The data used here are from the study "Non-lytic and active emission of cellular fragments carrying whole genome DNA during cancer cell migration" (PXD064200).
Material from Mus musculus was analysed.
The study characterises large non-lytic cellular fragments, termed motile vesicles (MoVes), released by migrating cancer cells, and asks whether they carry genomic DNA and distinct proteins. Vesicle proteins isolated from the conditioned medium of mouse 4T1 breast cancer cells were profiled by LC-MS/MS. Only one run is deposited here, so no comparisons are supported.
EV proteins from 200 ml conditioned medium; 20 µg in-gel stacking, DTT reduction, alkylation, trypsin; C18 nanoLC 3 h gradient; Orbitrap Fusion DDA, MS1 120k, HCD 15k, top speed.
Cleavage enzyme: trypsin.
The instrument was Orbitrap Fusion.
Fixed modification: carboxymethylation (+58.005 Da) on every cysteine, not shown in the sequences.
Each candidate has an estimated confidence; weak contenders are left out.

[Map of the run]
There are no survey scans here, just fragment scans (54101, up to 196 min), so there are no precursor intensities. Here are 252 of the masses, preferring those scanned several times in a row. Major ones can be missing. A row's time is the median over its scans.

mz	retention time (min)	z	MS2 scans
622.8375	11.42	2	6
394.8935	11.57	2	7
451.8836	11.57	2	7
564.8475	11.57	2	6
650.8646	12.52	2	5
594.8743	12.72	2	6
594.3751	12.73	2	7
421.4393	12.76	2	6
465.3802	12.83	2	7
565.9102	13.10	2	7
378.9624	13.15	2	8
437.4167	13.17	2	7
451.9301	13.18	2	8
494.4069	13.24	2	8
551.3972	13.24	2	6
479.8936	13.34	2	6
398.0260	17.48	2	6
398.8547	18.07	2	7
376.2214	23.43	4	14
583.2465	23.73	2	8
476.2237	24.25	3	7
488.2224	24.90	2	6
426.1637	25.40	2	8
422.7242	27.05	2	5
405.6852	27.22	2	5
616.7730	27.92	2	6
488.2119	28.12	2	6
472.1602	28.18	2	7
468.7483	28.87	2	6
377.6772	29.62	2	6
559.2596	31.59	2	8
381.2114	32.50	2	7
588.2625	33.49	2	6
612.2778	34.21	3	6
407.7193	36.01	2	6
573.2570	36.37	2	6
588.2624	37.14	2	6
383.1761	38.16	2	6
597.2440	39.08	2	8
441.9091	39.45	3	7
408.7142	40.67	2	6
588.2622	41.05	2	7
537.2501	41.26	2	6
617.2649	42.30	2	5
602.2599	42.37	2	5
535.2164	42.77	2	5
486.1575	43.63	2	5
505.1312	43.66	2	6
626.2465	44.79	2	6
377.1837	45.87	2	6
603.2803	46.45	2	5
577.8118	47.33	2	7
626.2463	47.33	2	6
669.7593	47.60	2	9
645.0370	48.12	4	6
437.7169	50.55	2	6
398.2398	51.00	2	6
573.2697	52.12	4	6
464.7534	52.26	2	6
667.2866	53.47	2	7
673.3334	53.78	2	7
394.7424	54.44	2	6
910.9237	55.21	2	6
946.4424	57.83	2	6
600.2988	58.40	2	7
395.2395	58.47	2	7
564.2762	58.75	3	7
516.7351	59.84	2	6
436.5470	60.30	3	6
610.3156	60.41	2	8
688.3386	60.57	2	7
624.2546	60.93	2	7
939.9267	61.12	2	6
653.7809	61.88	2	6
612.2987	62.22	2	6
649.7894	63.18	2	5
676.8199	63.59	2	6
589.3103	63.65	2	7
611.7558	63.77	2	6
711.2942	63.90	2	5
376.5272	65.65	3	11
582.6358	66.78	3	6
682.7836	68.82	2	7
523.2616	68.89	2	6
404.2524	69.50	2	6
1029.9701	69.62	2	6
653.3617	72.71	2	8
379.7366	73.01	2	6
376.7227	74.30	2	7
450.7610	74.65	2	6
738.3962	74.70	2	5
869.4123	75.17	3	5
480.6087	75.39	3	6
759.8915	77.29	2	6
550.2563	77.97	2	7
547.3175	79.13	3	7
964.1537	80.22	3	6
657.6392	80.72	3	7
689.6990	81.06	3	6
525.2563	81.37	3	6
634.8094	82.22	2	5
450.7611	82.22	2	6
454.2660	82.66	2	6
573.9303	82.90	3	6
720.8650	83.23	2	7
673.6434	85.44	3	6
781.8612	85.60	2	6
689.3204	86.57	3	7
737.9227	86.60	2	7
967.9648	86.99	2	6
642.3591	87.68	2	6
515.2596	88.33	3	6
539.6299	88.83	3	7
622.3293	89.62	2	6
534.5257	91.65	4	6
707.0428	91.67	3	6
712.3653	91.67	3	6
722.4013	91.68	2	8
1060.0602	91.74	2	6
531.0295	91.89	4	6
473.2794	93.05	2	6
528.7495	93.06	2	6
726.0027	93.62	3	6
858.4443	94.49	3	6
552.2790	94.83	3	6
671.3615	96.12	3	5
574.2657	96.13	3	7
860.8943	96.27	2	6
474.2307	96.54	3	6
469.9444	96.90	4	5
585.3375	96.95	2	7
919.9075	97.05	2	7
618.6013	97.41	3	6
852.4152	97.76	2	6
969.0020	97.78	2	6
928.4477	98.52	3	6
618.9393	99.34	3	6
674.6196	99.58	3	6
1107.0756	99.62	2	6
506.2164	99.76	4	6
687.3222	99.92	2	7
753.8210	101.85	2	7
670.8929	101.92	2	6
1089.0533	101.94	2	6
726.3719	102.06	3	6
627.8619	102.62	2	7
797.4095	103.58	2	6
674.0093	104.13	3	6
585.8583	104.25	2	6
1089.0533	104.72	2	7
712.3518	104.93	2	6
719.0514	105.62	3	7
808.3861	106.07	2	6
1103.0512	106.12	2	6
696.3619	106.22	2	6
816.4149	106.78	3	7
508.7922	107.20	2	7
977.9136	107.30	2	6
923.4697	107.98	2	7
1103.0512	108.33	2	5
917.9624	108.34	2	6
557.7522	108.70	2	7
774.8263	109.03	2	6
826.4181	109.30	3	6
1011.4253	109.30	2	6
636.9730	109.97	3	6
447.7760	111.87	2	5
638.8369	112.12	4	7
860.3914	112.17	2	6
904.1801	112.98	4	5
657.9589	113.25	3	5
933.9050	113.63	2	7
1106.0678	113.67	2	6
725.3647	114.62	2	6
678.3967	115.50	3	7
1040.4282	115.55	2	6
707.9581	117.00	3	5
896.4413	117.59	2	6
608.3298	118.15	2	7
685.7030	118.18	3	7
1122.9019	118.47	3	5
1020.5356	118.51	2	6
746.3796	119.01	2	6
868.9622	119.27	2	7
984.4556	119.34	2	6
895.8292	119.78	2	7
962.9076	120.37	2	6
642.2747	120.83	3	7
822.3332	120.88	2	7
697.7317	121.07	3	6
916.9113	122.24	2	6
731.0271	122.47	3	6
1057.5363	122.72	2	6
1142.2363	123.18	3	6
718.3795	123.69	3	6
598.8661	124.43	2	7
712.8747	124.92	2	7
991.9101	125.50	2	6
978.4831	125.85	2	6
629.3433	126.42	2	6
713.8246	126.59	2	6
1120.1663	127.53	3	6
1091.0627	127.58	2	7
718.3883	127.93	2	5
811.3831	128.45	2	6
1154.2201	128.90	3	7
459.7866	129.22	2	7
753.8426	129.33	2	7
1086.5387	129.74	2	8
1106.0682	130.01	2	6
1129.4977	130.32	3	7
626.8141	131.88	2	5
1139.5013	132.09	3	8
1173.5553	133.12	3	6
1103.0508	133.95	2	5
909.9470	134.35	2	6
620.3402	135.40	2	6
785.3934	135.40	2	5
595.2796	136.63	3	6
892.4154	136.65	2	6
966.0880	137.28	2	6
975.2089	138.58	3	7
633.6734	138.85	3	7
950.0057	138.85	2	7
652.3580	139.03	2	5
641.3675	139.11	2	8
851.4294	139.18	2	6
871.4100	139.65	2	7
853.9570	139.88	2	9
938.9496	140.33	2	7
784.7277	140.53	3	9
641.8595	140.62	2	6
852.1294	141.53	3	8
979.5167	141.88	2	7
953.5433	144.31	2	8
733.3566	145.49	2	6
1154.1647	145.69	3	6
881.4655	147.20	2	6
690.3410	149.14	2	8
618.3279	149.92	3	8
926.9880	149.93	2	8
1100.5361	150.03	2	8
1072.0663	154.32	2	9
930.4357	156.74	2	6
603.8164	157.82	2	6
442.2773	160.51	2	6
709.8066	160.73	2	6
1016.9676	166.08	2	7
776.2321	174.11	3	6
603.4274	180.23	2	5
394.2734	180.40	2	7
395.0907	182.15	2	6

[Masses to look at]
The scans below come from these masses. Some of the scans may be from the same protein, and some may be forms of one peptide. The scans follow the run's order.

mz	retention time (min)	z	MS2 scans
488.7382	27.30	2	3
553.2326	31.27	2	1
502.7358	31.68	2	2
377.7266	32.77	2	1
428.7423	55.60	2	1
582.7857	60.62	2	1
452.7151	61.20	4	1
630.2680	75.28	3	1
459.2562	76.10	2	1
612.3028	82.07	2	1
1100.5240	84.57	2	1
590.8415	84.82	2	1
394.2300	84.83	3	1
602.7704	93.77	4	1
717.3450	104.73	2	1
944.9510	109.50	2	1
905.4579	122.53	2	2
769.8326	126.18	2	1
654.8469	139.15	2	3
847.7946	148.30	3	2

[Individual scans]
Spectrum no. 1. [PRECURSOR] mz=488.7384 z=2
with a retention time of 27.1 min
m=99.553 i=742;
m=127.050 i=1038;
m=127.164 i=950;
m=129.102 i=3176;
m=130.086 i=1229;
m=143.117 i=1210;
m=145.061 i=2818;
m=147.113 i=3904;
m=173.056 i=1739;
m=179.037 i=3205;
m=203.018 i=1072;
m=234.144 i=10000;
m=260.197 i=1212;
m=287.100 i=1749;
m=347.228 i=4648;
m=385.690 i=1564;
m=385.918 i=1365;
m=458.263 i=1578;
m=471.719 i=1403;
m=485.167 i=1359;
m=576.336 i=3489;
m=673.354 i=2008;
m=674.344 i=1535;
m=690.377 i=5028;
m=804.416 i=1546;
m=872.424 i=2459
Explained peaks: 147.11 = y1 +K, 234.14 = y2 +S, 347.23 = y3 +L, 576.34 = y5 +TQ, 690.38 = y6 +N, 804.42 = y7 +N, 173.06 = b2 +DG, 287.10 = b3 +N, 129.10 = y1-H2O, 130.09 = y1-NH3, 458.26 = y4-NH3, 673.35 = y6-NH3, 485.17 = b5-NH3, 145.06 = a2
Shortlist:
1. DGNNTQLSK [confident]
From: Protein S100-A11 (S100a11, P50543)

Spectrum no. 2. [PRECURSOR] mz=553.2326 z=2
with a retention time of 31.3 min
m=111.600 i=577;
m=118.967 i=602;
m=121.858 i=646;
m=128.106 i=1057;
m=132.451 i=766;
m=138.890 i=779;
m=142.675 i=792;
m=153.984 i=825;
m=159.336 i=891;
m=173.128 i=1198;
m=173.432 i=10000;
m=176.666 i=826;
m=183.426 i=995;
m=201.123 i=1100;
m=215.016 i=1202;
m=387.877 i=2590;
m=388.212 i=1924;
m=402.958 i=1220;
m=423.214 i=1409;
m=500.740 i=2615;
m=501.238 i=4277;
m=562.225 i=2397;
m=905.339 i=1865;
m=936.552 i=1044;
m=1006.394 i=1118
Explained peaks: 562.23 = y4, 905.34 = y7 +NDN, 1006.39 = y8 +T, 201.12 = b2 +VT, 173.13 = a2
Shortlist:
1. VTNDNPECR [probable]
From: CCN family member 1 (Ccn1, P18406)

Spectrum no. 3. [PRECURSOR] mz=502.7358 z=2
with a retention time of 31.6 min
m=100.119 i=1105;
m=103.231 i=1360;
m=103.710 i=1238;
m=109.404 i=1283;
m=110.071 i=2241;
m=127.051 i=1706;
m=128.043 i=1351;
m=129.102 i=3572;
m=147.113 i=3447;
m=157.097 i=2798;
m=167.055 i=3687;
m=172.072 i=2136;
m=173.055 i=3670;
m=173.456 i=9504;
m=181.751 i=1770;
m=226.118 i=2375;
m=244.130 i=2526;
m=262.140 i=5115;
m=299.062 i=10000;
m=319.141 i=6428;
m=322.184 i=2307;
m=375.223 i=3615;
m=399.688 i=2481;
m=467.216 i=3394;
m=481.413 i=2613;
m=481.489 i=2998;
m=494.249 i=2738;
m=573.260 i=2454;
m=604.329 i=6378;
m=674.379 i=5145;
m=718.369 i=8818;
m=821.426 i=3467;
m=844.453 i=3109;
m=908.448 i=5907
Relative to scan 1, this peptide measures about 27.99 Da heavier. The peaks in common include that scan's b2 and y1. Shifted by that mass: scan 1's y2 to 262.14, y3 to 375.22, y5 to 604.33, y6 to 718.37.
Explained peaks: 147.11 = y1 +K, 262.14 = y2 +S[Formyl], 375.22 = y3 +L, 604.33 = y5 +TQ, 718.37 = y6 +N, 173.06 = b2 +DG, 129.10 = y1-H2O, 244.13 = y2-H2O
Shortlist:
1. DGNNTQLS[Formyl]K [probable]
From: Protein S100-A11 (S100a11, P50543)

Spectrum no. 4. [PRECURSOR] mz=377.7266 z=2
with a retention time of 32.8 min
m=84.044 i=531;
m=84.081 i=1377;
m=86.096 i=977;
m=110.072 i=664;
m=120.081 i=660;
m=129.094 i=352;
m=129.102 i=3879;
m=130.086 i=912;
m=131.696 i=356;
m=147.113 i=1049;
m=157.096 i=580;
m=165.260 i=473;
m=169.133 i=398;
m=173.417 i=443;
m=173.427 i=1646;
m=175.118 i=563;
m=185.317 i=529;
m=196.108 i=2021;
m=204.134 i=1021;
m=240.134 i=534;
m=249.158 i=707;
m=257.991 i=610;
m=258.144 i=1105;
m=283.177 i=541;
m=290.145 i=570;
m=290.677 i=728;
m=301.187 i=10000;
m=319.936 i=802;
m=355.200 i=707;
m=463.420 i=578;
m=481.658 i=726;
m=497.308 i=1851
Explained peaks: 147.11 = y1 +K, 204.13 = y2 +G, 301.19 = y3 +P, 497.31 = y5 +PV, 249.16 = y5(2+), 157.10 = b1 +[Formyl]-K, 258.14 = b2 +T, 355.20 = b3 +P, 130.09 = y1-NH3, 283.18 = y3-H2O, 290.68 = y6-H2O(2+), 240.13 = b2-H2O, 129.10 = a1, 84.08 = imm(K-NH3)
Shortlist:
1. [Formyl]-KTPVPGK [likely]
2. KT[Formyl]PVPGK [unlikely]
3. K[Formyl]TPVPGK [unlikely]
The fragments leave the site open.
From: Ras-related protein Rap-1b (Rap1b, Q99JI6)

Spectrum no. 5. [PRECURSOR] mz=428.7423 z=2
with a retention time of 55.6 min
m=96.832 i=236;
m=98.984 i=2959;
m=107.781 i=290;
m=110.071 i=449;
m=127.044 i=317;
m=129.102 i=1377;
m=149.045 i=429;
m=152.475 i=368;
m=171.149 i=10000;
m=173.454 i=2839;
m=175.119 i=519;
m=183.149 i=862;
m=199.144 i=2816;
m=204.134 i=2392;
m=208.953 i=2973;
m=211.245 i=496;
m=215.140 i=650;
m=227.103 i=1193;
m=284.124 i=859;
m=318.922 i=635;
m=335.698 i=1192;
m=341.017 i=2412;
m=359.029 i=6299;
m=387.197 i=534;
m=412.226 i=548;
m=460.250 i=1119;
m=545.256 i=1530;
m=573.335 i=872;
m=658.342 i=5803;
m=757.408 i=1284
Explained peaks: 204.13 = y2 +GK, 545.26 = y5 +DPE, 658.34 = y6 +L, 757.41 = y7 +V, 199.14 = b2 +VV, 129.10 = y1-H2O, 171.15 = a2, 227.10 = int. PE, 284.12 = int. PEG
Shortlist:
1. VVLDPEGK [probable]
From: DBH-like monooxygenase protein 1 (Moxd1, Q9CXI3)

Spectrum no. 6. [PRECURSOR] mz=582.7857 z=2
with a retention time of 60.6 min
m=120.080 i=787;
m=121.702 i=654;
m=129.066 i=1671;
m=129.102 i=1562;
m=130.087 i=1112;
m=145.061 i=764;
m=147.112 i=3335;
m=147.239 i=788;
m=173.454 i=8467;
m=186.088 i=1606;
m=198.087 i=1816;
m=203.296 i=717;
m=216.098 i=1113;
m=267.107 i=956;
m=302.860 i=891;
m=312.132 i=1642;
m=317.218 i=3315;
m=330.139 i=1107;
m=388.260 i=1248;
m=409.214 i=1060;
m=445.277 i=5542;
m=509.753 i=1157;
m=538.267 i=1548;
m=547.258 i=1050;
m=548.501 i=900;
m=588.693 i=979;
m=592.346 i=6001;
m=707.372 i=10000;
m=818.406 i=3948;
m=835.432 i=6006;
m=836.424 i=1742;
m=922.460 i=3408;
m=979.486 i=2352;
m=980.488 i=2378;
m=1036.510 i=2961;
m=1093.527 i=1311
Explained peaks: 147.11 = y1 +K, 317.22 = y3 +GL, 388.26 = y4 +A, 445.28 = y5 +G, 592.35 = y6 +F, 707.37 = y7 +D, 835.43 = y8 +Q, 922.46 = y9 +S, 979.49 = y10 +G, 1036.51 = y11 +G, 1093.53 = y12 +G, 129.07 = b2 +AG, 186.09 = b3 +G, 330.14 = b5 +GS, 129.10 = y1-H2O, 130.09 = y1-NH3, 818.41 = y8-NH3, 409.21 = y8-H2O(2+), 509.75 = y11-H2O(2+), 538.27 = y12-H2O(2+), 312.13 = b5-H2O, 145.06 = int. GS, 198.09 = int. SQ-H2O, 216.10 = int. SQ, 120.08 = imm(F), 980.49 = y10 M+1
Shortlist:
1. AGGGSQDFGAGLK [confident]
From: Suppressor of tumorigenicity 14 protein homolog (St14, P56677)

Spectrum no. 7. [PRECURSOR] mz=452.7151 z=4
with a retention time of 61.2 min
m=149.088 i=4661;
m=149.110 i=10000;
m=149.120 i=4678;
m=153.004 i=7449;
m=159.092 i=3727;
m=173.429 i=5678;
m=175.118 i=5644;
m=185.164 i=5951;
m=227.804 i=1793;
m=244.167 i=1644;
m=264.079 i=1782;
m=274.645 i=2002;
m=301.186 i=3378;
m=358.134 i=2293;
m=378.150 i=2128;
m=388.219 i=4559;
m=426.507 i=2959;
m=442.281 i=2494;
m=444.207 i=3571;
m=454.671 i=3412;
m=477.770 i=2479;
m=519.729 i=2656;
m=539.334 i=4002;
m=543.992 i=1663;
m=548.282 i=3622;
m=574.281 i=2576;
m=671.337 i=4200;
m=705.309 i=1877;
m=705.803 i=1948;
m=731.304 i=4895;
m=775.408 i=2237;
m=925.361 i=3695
Explained peaks: 244.17 = y2 +PK, 301.19 = y3 +G, 388.22 = y4 +S, 574.28 = y6 +GE, 671.34 = y7 +P, 519.73 = y10(2+) +HDD, 705.31 = y13(2+) +AYH, 185.16 = a2, 159.09 = imm(W)
Shortlist:
1. VIWAYHHDDPGESGPK [probable]
From: DBH-like monooxygenase protein 1 (Moxd1, Q9CXI3)

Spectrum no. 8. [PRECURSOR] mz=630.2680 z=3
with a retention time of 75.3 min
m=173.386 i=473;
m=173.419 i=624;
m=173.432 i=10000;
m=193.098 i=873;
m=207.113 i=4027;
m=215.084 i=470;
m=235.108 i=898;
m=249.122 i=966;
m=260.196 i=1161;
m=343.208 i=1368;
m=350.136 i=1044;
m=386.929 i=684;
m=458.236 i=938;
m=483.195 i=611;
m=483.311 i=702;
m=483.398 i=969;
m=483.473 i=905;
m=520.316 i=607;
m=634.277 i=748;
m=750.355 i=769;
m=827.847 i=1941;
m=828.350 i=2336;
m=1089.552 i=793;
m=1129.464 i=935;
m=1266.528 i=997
Explained peaks: 260.20 = y2 +IK, 1129.46 = y9, 1266.53 = y10 +H, 827.85 = y14(2+), 235.11 = b2 +AY, 350.14 = b3 +D, 483.20 = y8-NH3(2+), 207.11 = a2, 828.35 = y14(2+) M+1
Shortlist:
1. AYDATTHFETTCDDIK [probable]
From: Rab GDP dissociation inhibitor beta (Gdi2, Q61598)

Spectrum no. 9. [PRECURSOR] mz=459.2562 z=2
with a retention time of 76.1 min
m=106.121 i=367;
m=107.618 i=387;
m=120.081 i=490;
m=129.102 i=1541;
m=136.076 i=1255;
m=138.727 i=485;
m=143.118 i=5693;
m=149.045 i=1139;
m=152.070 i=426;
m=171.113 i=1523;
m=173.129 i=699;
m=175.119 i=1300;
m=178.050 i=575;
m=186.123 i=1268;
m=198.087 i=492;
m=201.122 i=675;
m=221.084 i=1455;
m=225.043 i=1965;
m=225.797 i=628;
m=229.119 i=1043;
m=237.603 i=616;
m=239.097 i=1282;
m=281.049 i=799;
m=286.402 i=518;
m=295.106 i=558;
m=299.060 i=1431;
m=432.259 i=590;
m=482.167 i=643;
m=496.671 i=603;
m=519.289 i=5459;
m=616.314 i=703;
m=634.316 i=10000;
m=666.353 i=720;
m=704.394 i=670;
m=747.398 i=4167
Explained peaks: 175.12 = y1 +R, 432.26 = y4 +SGL, 519.29 = y5 +S, 634.32 = y6 +D, 747.40 = y7 +I, 171.11 = b2 +GL, 143.12 = a2, 201.12 = int. ID-CO, 229.12 = int. ID
Shortlist:
1. GLIDSSGLR [confident]
From: DBH-like monooxygenase protein 1 (Moxd1, Q9CXI3)

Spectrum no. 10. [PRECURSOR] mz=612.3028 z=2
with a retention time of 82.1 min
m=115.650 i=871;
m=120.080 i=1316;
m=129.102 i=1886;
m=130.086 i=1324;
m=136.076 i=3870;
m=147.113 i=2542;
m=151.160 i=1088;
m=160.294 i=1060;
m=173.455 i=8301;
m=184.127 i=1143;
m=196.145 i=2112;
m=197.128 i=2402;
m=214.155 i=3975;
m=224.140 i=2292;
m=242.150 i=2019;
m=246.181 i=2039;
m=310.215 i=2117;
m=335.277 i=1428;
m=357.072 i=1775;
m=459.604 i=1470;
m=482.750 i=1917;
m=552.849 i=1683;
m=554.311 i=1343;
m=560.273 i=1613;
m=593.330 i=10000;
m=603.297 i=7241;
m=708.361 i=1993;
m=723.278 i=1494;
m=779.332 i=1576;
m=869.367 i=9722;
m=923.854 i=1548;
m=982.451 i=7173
Explained peaks: 147.11 = y1 +K, 246.18 = y2 +V, 593.33 = y5 +PSY, 708.36 = y6 +D, 869.37 = y7 +C, 982.45 = y8 +I, 242.15 = b2 +QL, 129.10 = y1-H2O, 130.09 = y1-NH3, 224.14 = b2-H2O, 214.16 = a2, 603.30 = prec-H2O(2+), 136.08 = imm(Y)
Shortlist:
1. QLICDPSYVK [confident]
From: Rab GDP dissociation inhibitor beta (Gdi2, Q61598)

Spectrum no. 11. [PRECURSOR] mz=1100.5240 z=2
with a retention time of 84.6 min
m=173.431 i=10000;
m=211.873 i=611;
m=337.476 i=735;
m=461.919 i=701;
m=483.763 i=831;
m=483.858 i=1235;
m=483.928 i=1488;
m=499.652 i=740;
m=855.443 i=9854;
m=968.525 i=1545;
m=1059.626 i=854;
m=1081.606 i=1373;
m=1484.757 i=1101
Explained peaks: 855.44 = y7, 968.53 = y8 +I, 1081.61 = y9 +I
Shortlist:
1. NTNDANSCQIIIPQNQVNR [possible]
From: Rab GDP dissociation inhibitor beta (Gdi2, Q61598) (or a close relative), if the peptide is right

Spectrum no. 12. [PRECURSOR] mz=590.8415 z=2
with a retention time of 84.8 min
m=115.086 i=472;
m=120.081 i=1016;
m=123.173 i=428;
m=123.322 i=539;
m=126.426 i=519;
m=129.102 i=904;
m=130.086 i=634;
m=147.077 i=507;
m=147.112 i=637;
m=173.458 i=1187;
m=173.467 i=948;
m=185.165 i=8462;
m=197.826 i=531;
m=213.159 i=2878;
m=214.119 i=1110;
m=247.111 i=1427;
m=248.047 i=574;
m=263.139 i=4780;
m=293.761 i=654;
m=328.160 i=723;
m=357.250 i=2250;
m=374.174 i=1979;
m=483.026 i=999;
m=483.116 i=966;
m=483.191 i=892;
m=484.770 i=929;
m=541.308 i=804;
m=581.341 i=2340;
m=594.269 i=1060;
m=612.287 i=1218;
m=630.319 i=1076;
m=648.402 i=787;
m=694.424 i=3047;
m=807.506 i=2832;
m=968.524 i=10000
Explained peaks: 147.11 = y1 +K, 357.25 = y3 +PI, 581.34 = y5 +SH, 694.42 = y6 +L, 807.51 = y7 +I, 968.52 = y8 +C, 484.77 = y8(2+), 541.31 = y9(2+) +I, 213.16 = b2 +VI, 374.17 = b3 +C, 129.10 = y1-H2O, 130.09 = y1-NH3, 185.17 = a2
Shortlist:
1. VICILSHPIK [confident]
From: Rab GDP dissociation inhibitor beta (Gdi2, Q61598)

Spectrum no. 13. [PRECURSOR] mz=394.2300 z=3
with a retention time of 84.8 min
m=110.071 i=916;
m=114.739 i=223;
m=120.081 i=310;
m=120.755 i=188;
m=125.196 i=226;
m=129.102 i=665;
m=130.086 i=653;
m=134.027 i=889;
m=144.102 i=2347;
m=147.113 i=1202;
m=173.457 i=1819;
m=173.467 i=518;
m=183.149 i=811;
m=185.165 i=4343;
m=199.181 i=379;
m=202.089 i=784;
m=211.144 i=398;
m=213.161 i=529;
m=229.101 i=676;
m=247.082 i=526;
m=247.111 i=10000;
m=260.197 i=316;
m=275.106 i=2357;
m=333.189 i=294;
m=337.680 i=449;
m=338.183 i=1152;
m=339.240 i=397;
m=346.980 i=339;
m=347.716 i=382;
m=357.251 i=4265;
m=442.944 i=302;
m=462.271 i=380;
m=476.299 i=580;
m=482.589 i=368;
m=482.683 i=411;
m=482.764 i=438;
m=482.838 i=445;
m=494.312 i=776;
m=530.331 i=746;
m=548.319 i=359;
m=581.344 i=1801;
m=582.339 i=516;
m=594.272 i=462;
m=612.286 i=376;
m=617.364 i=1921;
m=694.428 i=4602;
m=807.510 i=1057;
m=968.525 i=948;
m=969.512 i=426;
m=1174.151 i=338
Same neutral mass as scan 12, at another charge and at about the same time. Shared peaks include that scan's b2, y1, y3, y5, y6, y7 and y8.
Explained peaks: 147.11 = y1 +K, 260.20 = y2 +I, 357.25 = y3 +P, 494.31 = y4 +H, 581.34 = y5 +S, 694.43 = y6 +L, 347.72 = y6(2+), 807.51 = y7 +I, 968.53 = y8 +C, 213.16 = b2 +VI, 129.10 = y1-H2O, 130.09 = y1-NH3, 339.24 = y3-H2O, 476.30 = y4-H2O, 582.34 = b5-H2O, 185.17 = a2, 183.15 = int. PI-CO, 211.14 = int. PI, 247.11 = int. IC-CO, 275.11 = int. IC, 338.18 = int. LSH, 110.07 = imm(H)
Shortlist:
1. VICILSHPIK [confident]
From: Rab GDP dissociation inhibitor beta (Gdi2, Q61598)

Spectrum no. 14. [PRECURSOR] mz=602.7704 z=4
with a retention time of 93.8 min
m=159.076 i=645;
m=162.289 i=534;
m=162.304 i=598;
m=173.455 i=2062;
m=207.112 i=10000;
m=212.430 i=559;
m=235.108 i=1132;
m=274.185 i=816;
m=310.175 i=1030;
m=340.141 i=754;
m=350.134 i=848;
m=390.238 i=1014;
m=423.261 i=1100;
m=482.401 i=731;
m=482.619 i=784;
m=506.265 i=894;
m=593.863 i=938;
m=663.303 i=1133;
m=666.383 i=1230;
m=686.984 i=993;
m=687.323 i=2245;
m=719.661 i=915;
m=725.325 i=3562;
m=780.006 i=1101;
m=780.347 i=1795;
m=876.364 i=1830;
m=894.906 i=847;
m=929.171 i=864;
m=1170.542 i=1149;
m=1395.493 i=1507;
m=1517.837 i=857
Explained peaks: 310.18 = y2 +YK, 423.26 = y3 +I, 666.38 = y5 +KD, 390.24 = y6(2+) +I, 1170.54 = y9 +CDD, 663.30 = y16(3+), 686.98 = y17(3+) +A, 725.33 = y18(3+) +D, 235.11 = b2 +AY, 350.13 = b3 +D, 207.11 = a2, 687.32 = y17(3+) M+1
Shortlist:
1. AYDATTHFETTCDDIKDIYK [probable]
From: Rab GDP dissociation inhibitor beta (Gdi2, Q61598)

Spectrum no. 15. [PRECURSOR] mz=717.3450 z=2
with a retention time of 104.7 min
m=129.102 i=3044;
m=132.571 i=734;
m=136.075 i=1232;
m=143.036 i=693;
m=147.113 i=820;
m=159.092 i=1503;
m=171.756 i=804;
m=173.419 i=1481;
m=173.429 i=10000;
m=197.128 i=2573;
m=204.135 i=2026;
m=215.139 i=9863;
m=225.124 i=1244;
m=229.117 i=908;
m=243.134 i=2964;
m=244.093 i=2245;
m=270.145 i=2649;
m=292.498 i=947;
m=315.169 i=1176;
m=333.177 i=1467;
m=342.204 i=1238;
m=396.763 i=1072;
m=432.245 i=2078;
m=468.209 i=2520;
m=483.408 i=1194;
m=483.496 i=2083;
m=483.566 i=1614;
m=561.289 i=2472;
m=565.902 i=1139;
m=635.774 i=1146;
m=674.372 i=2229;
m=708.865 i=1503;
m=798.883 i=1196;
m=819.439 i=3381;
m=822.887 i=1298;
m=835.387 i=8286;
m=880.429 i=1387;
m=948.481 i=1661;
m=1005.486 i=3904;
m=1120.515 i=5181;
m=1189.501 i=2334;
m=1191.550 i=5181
Explained peaks: 147.11 = y1 +K, 204.14 = y2 +G, 333.18 = y3 +E, 432.25 = y4 +V, 561.29 = y5 +E, 674.37 = y6 +L, 835.39 = y7 +C, 948.48 = y8 +L, 1005.49 = y9 +G, 1120.52 = y10 +D, 1191.55 = y11 +A, 243.13 = b2 +EI, 129.10 = y1-H2O, 315.17 = y3-H2O, 225.12 = b2-H2O, 468.21 = b5-H2O, 215.14 = a2, 229.12 = int. EV, 244.09 = int. ADG, 342.20 = int. LEV
Shortlist:
1. EIADGLCLEVEGK [confident]
From: Translationally-controlled tumor protein (Tpt1, P63028)

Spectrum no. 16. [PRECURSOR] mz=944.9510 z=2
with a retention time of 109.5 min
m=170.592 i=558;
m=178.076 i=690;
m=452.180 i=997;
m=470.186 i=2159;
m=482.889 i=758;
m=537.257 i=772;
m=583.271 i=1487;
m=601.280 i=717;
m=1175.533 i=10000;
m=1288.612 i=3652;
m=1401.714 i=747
Explained peaks: 1175.53 = y10, 1288.61 = y11 +L, 1401.71 = y12 +I, 601.28 = b5, 470.19 = b4-H2O, 583.27 = b5-H2O
Shortlist:
1. EEQTILPGDNLITECR [possible]
From: DBH-like monooxygenase protein 1 (Moxd1, Q9CXI3), if the peptide is right

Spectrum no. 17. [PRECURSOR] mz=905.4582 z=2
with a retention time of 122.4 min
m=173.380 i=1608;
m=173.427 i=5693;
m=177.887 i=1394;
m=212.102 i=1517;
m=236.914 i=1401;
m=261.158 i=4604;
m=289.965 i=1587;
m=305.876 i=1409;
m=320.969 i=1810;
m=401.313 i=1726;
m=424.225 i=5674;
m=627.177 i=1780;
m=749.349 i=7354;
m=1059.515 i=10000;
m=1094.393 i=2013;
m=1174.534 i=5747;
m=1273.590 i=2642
Explained peaks: 749.35 = y7, 1059.52 = y10 +PNV, 1174.53 = y11 +D, 1273.59 = y12 +V, 261.16 = b2 +LF, 424.23 = b3 +Y, 212.10 = int. PN
Shortlist:
1. LFYLVDPNVPVGSCTK [probable]
From: Suppressor of tumorigenicity 14 protein homolog (St14, P56677)

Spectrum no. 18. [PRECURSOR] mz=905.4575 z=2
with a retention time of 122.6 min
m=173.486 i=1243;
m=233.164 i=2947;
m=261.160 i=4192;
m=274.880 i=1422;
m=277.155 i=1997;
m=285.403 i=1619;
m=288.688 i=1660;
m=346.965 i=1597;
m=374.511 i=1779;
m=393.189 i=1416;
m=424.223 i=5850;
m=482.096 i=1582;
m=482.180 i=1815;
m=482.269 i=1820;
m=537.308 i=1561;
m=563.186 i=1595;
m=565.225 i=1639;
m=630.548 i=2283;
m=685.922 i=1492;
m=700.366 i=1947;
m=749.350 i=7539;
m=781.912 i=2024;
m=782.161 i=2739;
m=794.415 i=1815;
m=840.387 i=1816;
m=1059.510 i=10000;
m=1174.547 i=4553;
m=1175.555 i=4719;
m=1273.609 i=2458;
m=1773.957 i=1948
Same precursor as scan 17 and at about the same time. Shared peaks include scan 17's b2, b3, y7, y10, y11 and y12.
Explained peaks: 749.35 = y7, 1059.51 = y10 +PNV, 1174.55 = y11 +D, 1273.61 = y12 +V, 261.16 = b2 +LF, 424.22 = b3 +Y, 537.31 = b4 +L, 233.16 = a2, 277.16 = int. YL, 1175.56 = y11 M+1
Shortlist:
1. LFYLVDPNVPVGSCTK [probable]
From: Suppressor of tumorigenicity 14 protein homolog (St14, P56677)

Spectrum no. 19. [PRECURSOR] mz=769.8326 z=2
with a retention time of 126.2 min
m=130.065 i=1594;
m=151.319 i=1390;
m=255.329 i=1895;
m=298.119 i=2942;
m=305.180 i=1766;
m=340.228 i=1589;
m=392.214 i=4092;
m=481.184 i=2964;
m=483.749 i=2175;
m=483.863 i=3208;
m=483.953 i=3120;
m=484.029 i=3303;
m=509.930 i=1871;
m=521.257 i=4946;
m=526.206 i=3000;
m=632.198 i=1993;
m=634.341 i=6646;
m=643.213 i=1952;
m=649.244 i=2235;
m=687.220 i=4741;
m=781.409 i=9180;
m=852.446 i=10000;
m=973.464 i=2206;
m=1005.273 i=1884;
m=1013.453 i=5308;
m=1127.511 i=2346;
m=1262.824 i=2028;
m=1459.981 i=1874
Explained peaks: 305.18 = y3 +SAK, 392.21 = y4 +S, 521.26 = y5 +E, 634.34 = y6 +L, 781.41 = y7 +F, 852.45 = y8 +A, 1013.45 = y9 +C, 1127.51 = y10 +N, 298.12 = b2 +[Gln->pyro-Glu]-QW, 526.21 = b4 +NN, 687.22 = b5 +C
Shortlist:
1. [Gln->pyro-Glu]-QWNNCAFLESSAK [confident]
From: Ras-related protein Rap-1b (Rap1b, Q99JI6)

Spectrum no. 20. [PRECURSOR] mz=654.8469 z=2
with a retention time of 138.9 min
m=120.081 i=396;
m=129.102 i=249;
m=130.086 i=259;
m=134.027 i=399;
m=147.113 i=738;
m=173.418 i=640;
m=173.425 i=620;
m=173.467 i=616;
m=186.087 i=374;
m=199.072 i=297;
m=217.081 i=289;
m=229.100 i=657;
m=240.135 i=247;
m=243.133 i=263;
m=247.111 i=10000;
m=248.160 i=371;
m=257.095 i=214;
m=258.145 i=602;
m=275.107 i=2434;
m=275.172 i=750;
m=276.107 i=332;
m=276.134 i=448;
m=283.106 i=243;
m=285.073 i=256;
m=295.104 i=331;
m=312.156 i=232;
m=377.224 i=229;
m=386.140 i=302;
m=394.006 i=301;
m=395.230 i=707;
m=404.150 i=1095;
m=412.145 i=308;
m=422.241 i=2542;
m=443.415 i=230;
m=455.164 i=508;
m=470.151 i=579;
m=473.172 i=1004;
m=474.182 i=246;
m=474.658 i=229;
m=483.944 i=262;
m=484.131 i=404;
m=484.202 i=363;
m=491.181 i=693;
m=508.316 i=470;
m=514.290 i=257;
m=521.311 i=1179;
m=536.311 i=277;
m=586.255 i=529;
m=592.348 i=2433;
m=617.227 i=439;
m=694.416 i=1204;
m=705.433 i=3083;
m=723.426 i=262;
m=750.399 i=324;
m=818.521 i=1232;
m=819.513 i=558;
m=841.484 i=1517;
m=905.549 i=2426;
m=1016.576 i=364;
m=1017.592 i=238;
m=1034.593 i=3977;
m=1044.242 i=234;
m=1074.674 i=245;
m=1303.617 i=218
Explained peaks: 147.11 = y1 +K, 275.17 = y2 +Q, 422.24 = y3 +F, 521.31 = y4 +V, 592.35 = y5 +A, 705.43 = y6 +I, 818.52 = y7 +L, 905.55 = y8 +S, 1034.59 = y9 +E, 275.11 = b2 +CI, 404.15 = b3 +E, 491.18 = b4 +S, 129.10 = y1-H2O, 130.09 = y1-NH3, 258.15 = y2-NH3, 1016.58 = y9-H2O, 257.10 = b2-H2O, 386.14 = b3-H2O, 473.17 = b4-H2O, 586.26 = b5-H2O, 134.03 = a1, 247.11 = a2, 199.07 = int. ES-H2O, 217.08 = int. ES, 243.13 = int. IE, 276.13 = int. FQ, 120.08 = imm(F)
Shortlist:
1. CIESLIAVFQK [confident]
From: Protein S100-A11 (S100a11, P50543)

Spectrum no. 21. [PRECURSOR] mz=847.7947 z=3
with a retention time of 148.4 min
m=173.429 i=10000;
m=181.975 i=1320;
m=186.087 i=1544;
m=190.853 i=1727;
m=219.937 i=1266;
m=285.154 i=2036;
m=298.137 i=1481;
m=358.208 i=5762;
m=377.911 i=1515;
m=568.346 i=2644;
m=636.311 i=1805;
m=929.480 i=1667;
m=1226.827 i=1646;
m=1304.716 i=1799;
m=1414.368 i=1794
Explained peaks: 358.21 = y3 +PNK, 568.35 = y5 +PI, 186.09 = b2 +AN, 285.15 = b3 +V
Shortlist:
1. ANVVSTVLPYFDLVNQNVPIPNK [possible]
From: DBH-like monooxygenase protein 1 (Moxd1, Q9CXI3), if the peptide is right

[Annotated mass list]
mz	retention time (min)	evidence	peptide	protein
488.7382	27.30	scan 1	DGNNTQLSK	S100a11
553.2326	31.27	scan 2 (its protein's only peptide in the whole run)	VTNDNPECR	Ccn1 (rests on one peptide)
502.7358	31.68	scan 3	DGNNTQLS[Formyl]K	S100a11
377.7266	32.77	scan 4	[Formyl]-KTPVPGK (site uncertain)	Rap1b
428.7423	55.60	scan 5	VVLDPEGK	Moxd1
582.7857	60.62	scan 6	AGGGSQDFGAGLK	St14
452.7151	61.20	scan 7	VIWAYHHDDPGESGPK	Moxd1
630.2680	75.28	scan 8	AYDATTHFETTCDDIK	Gdi2
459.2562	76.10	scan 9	GLIDSSGLR	Moxd1
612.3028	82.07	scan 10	QLICDPSYVK	Gdi2
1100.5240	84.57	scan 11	NTNDANSCQIIIPQNQVNR (uncertain)	Gdi2 (or a close relative), if the peptide is right
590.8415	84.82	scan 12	VICILSHPIK	Gdi2
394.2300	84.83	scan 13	VICILSHPIK	Gdi2
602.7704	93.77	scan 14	AYDATTHFETTCDDIKDIYK	Gdi2
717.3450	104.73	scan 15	EIADGLCLEVEGK	Tpt1
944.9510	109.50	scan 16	EEQTILPGDNLITECR (uncertain)	Moxd1, if the peptide is right
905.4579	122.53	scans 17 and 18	LFYLVDPNVPVGSCTK	St14
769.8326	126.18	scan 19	[Gln->pyro-Glu]-QWNNCAFLESSAK	Rap1b
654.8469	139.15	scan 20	CIESLIAVFQK	S100a11
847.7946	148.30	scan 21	ANVVSTVLPYFDLVNQNVPIPNK (uncertain)	Moxd1, if the peptide is right

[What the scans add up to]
- Scans 1, 3 and 20: 2 peptides of Protein S100-A11 (S100a11, P50543). These scans cover residues 8-18 and 23-31 of its 98 residues.
- Scans 4 and 19: 2 peptides of Ras-related protein Rap-1b (Rap1b, Q99JI6). These scans cover residues 137-149 and 168-174 of its 184 residues.
- Scans 5, 7 and 9: 3 peptides of DBH-like monooxygenase protein 1 (Moxd1, Q9CXI3). These scans cover residues 29-36, 143-158 and 316-324 of its 613 residues. Scans 16 and 21 may belong here too.
- Scans 6, 17 and 18: 2 peptides of Suppressor of tumorigenicity 14 protein homolog (St14, P56677). These scans cover residues 9-21 and 384-399 of its 855 residues.
- Scans 8, 10, 12, 13 and 14: 4 peptides of Rab GDP dissociation inhibitor beta (Gdi2, Q61598). These scans cover residues 279-288, 300-309 and 403-422 of its 445 residues. Scan 11 may belong here too.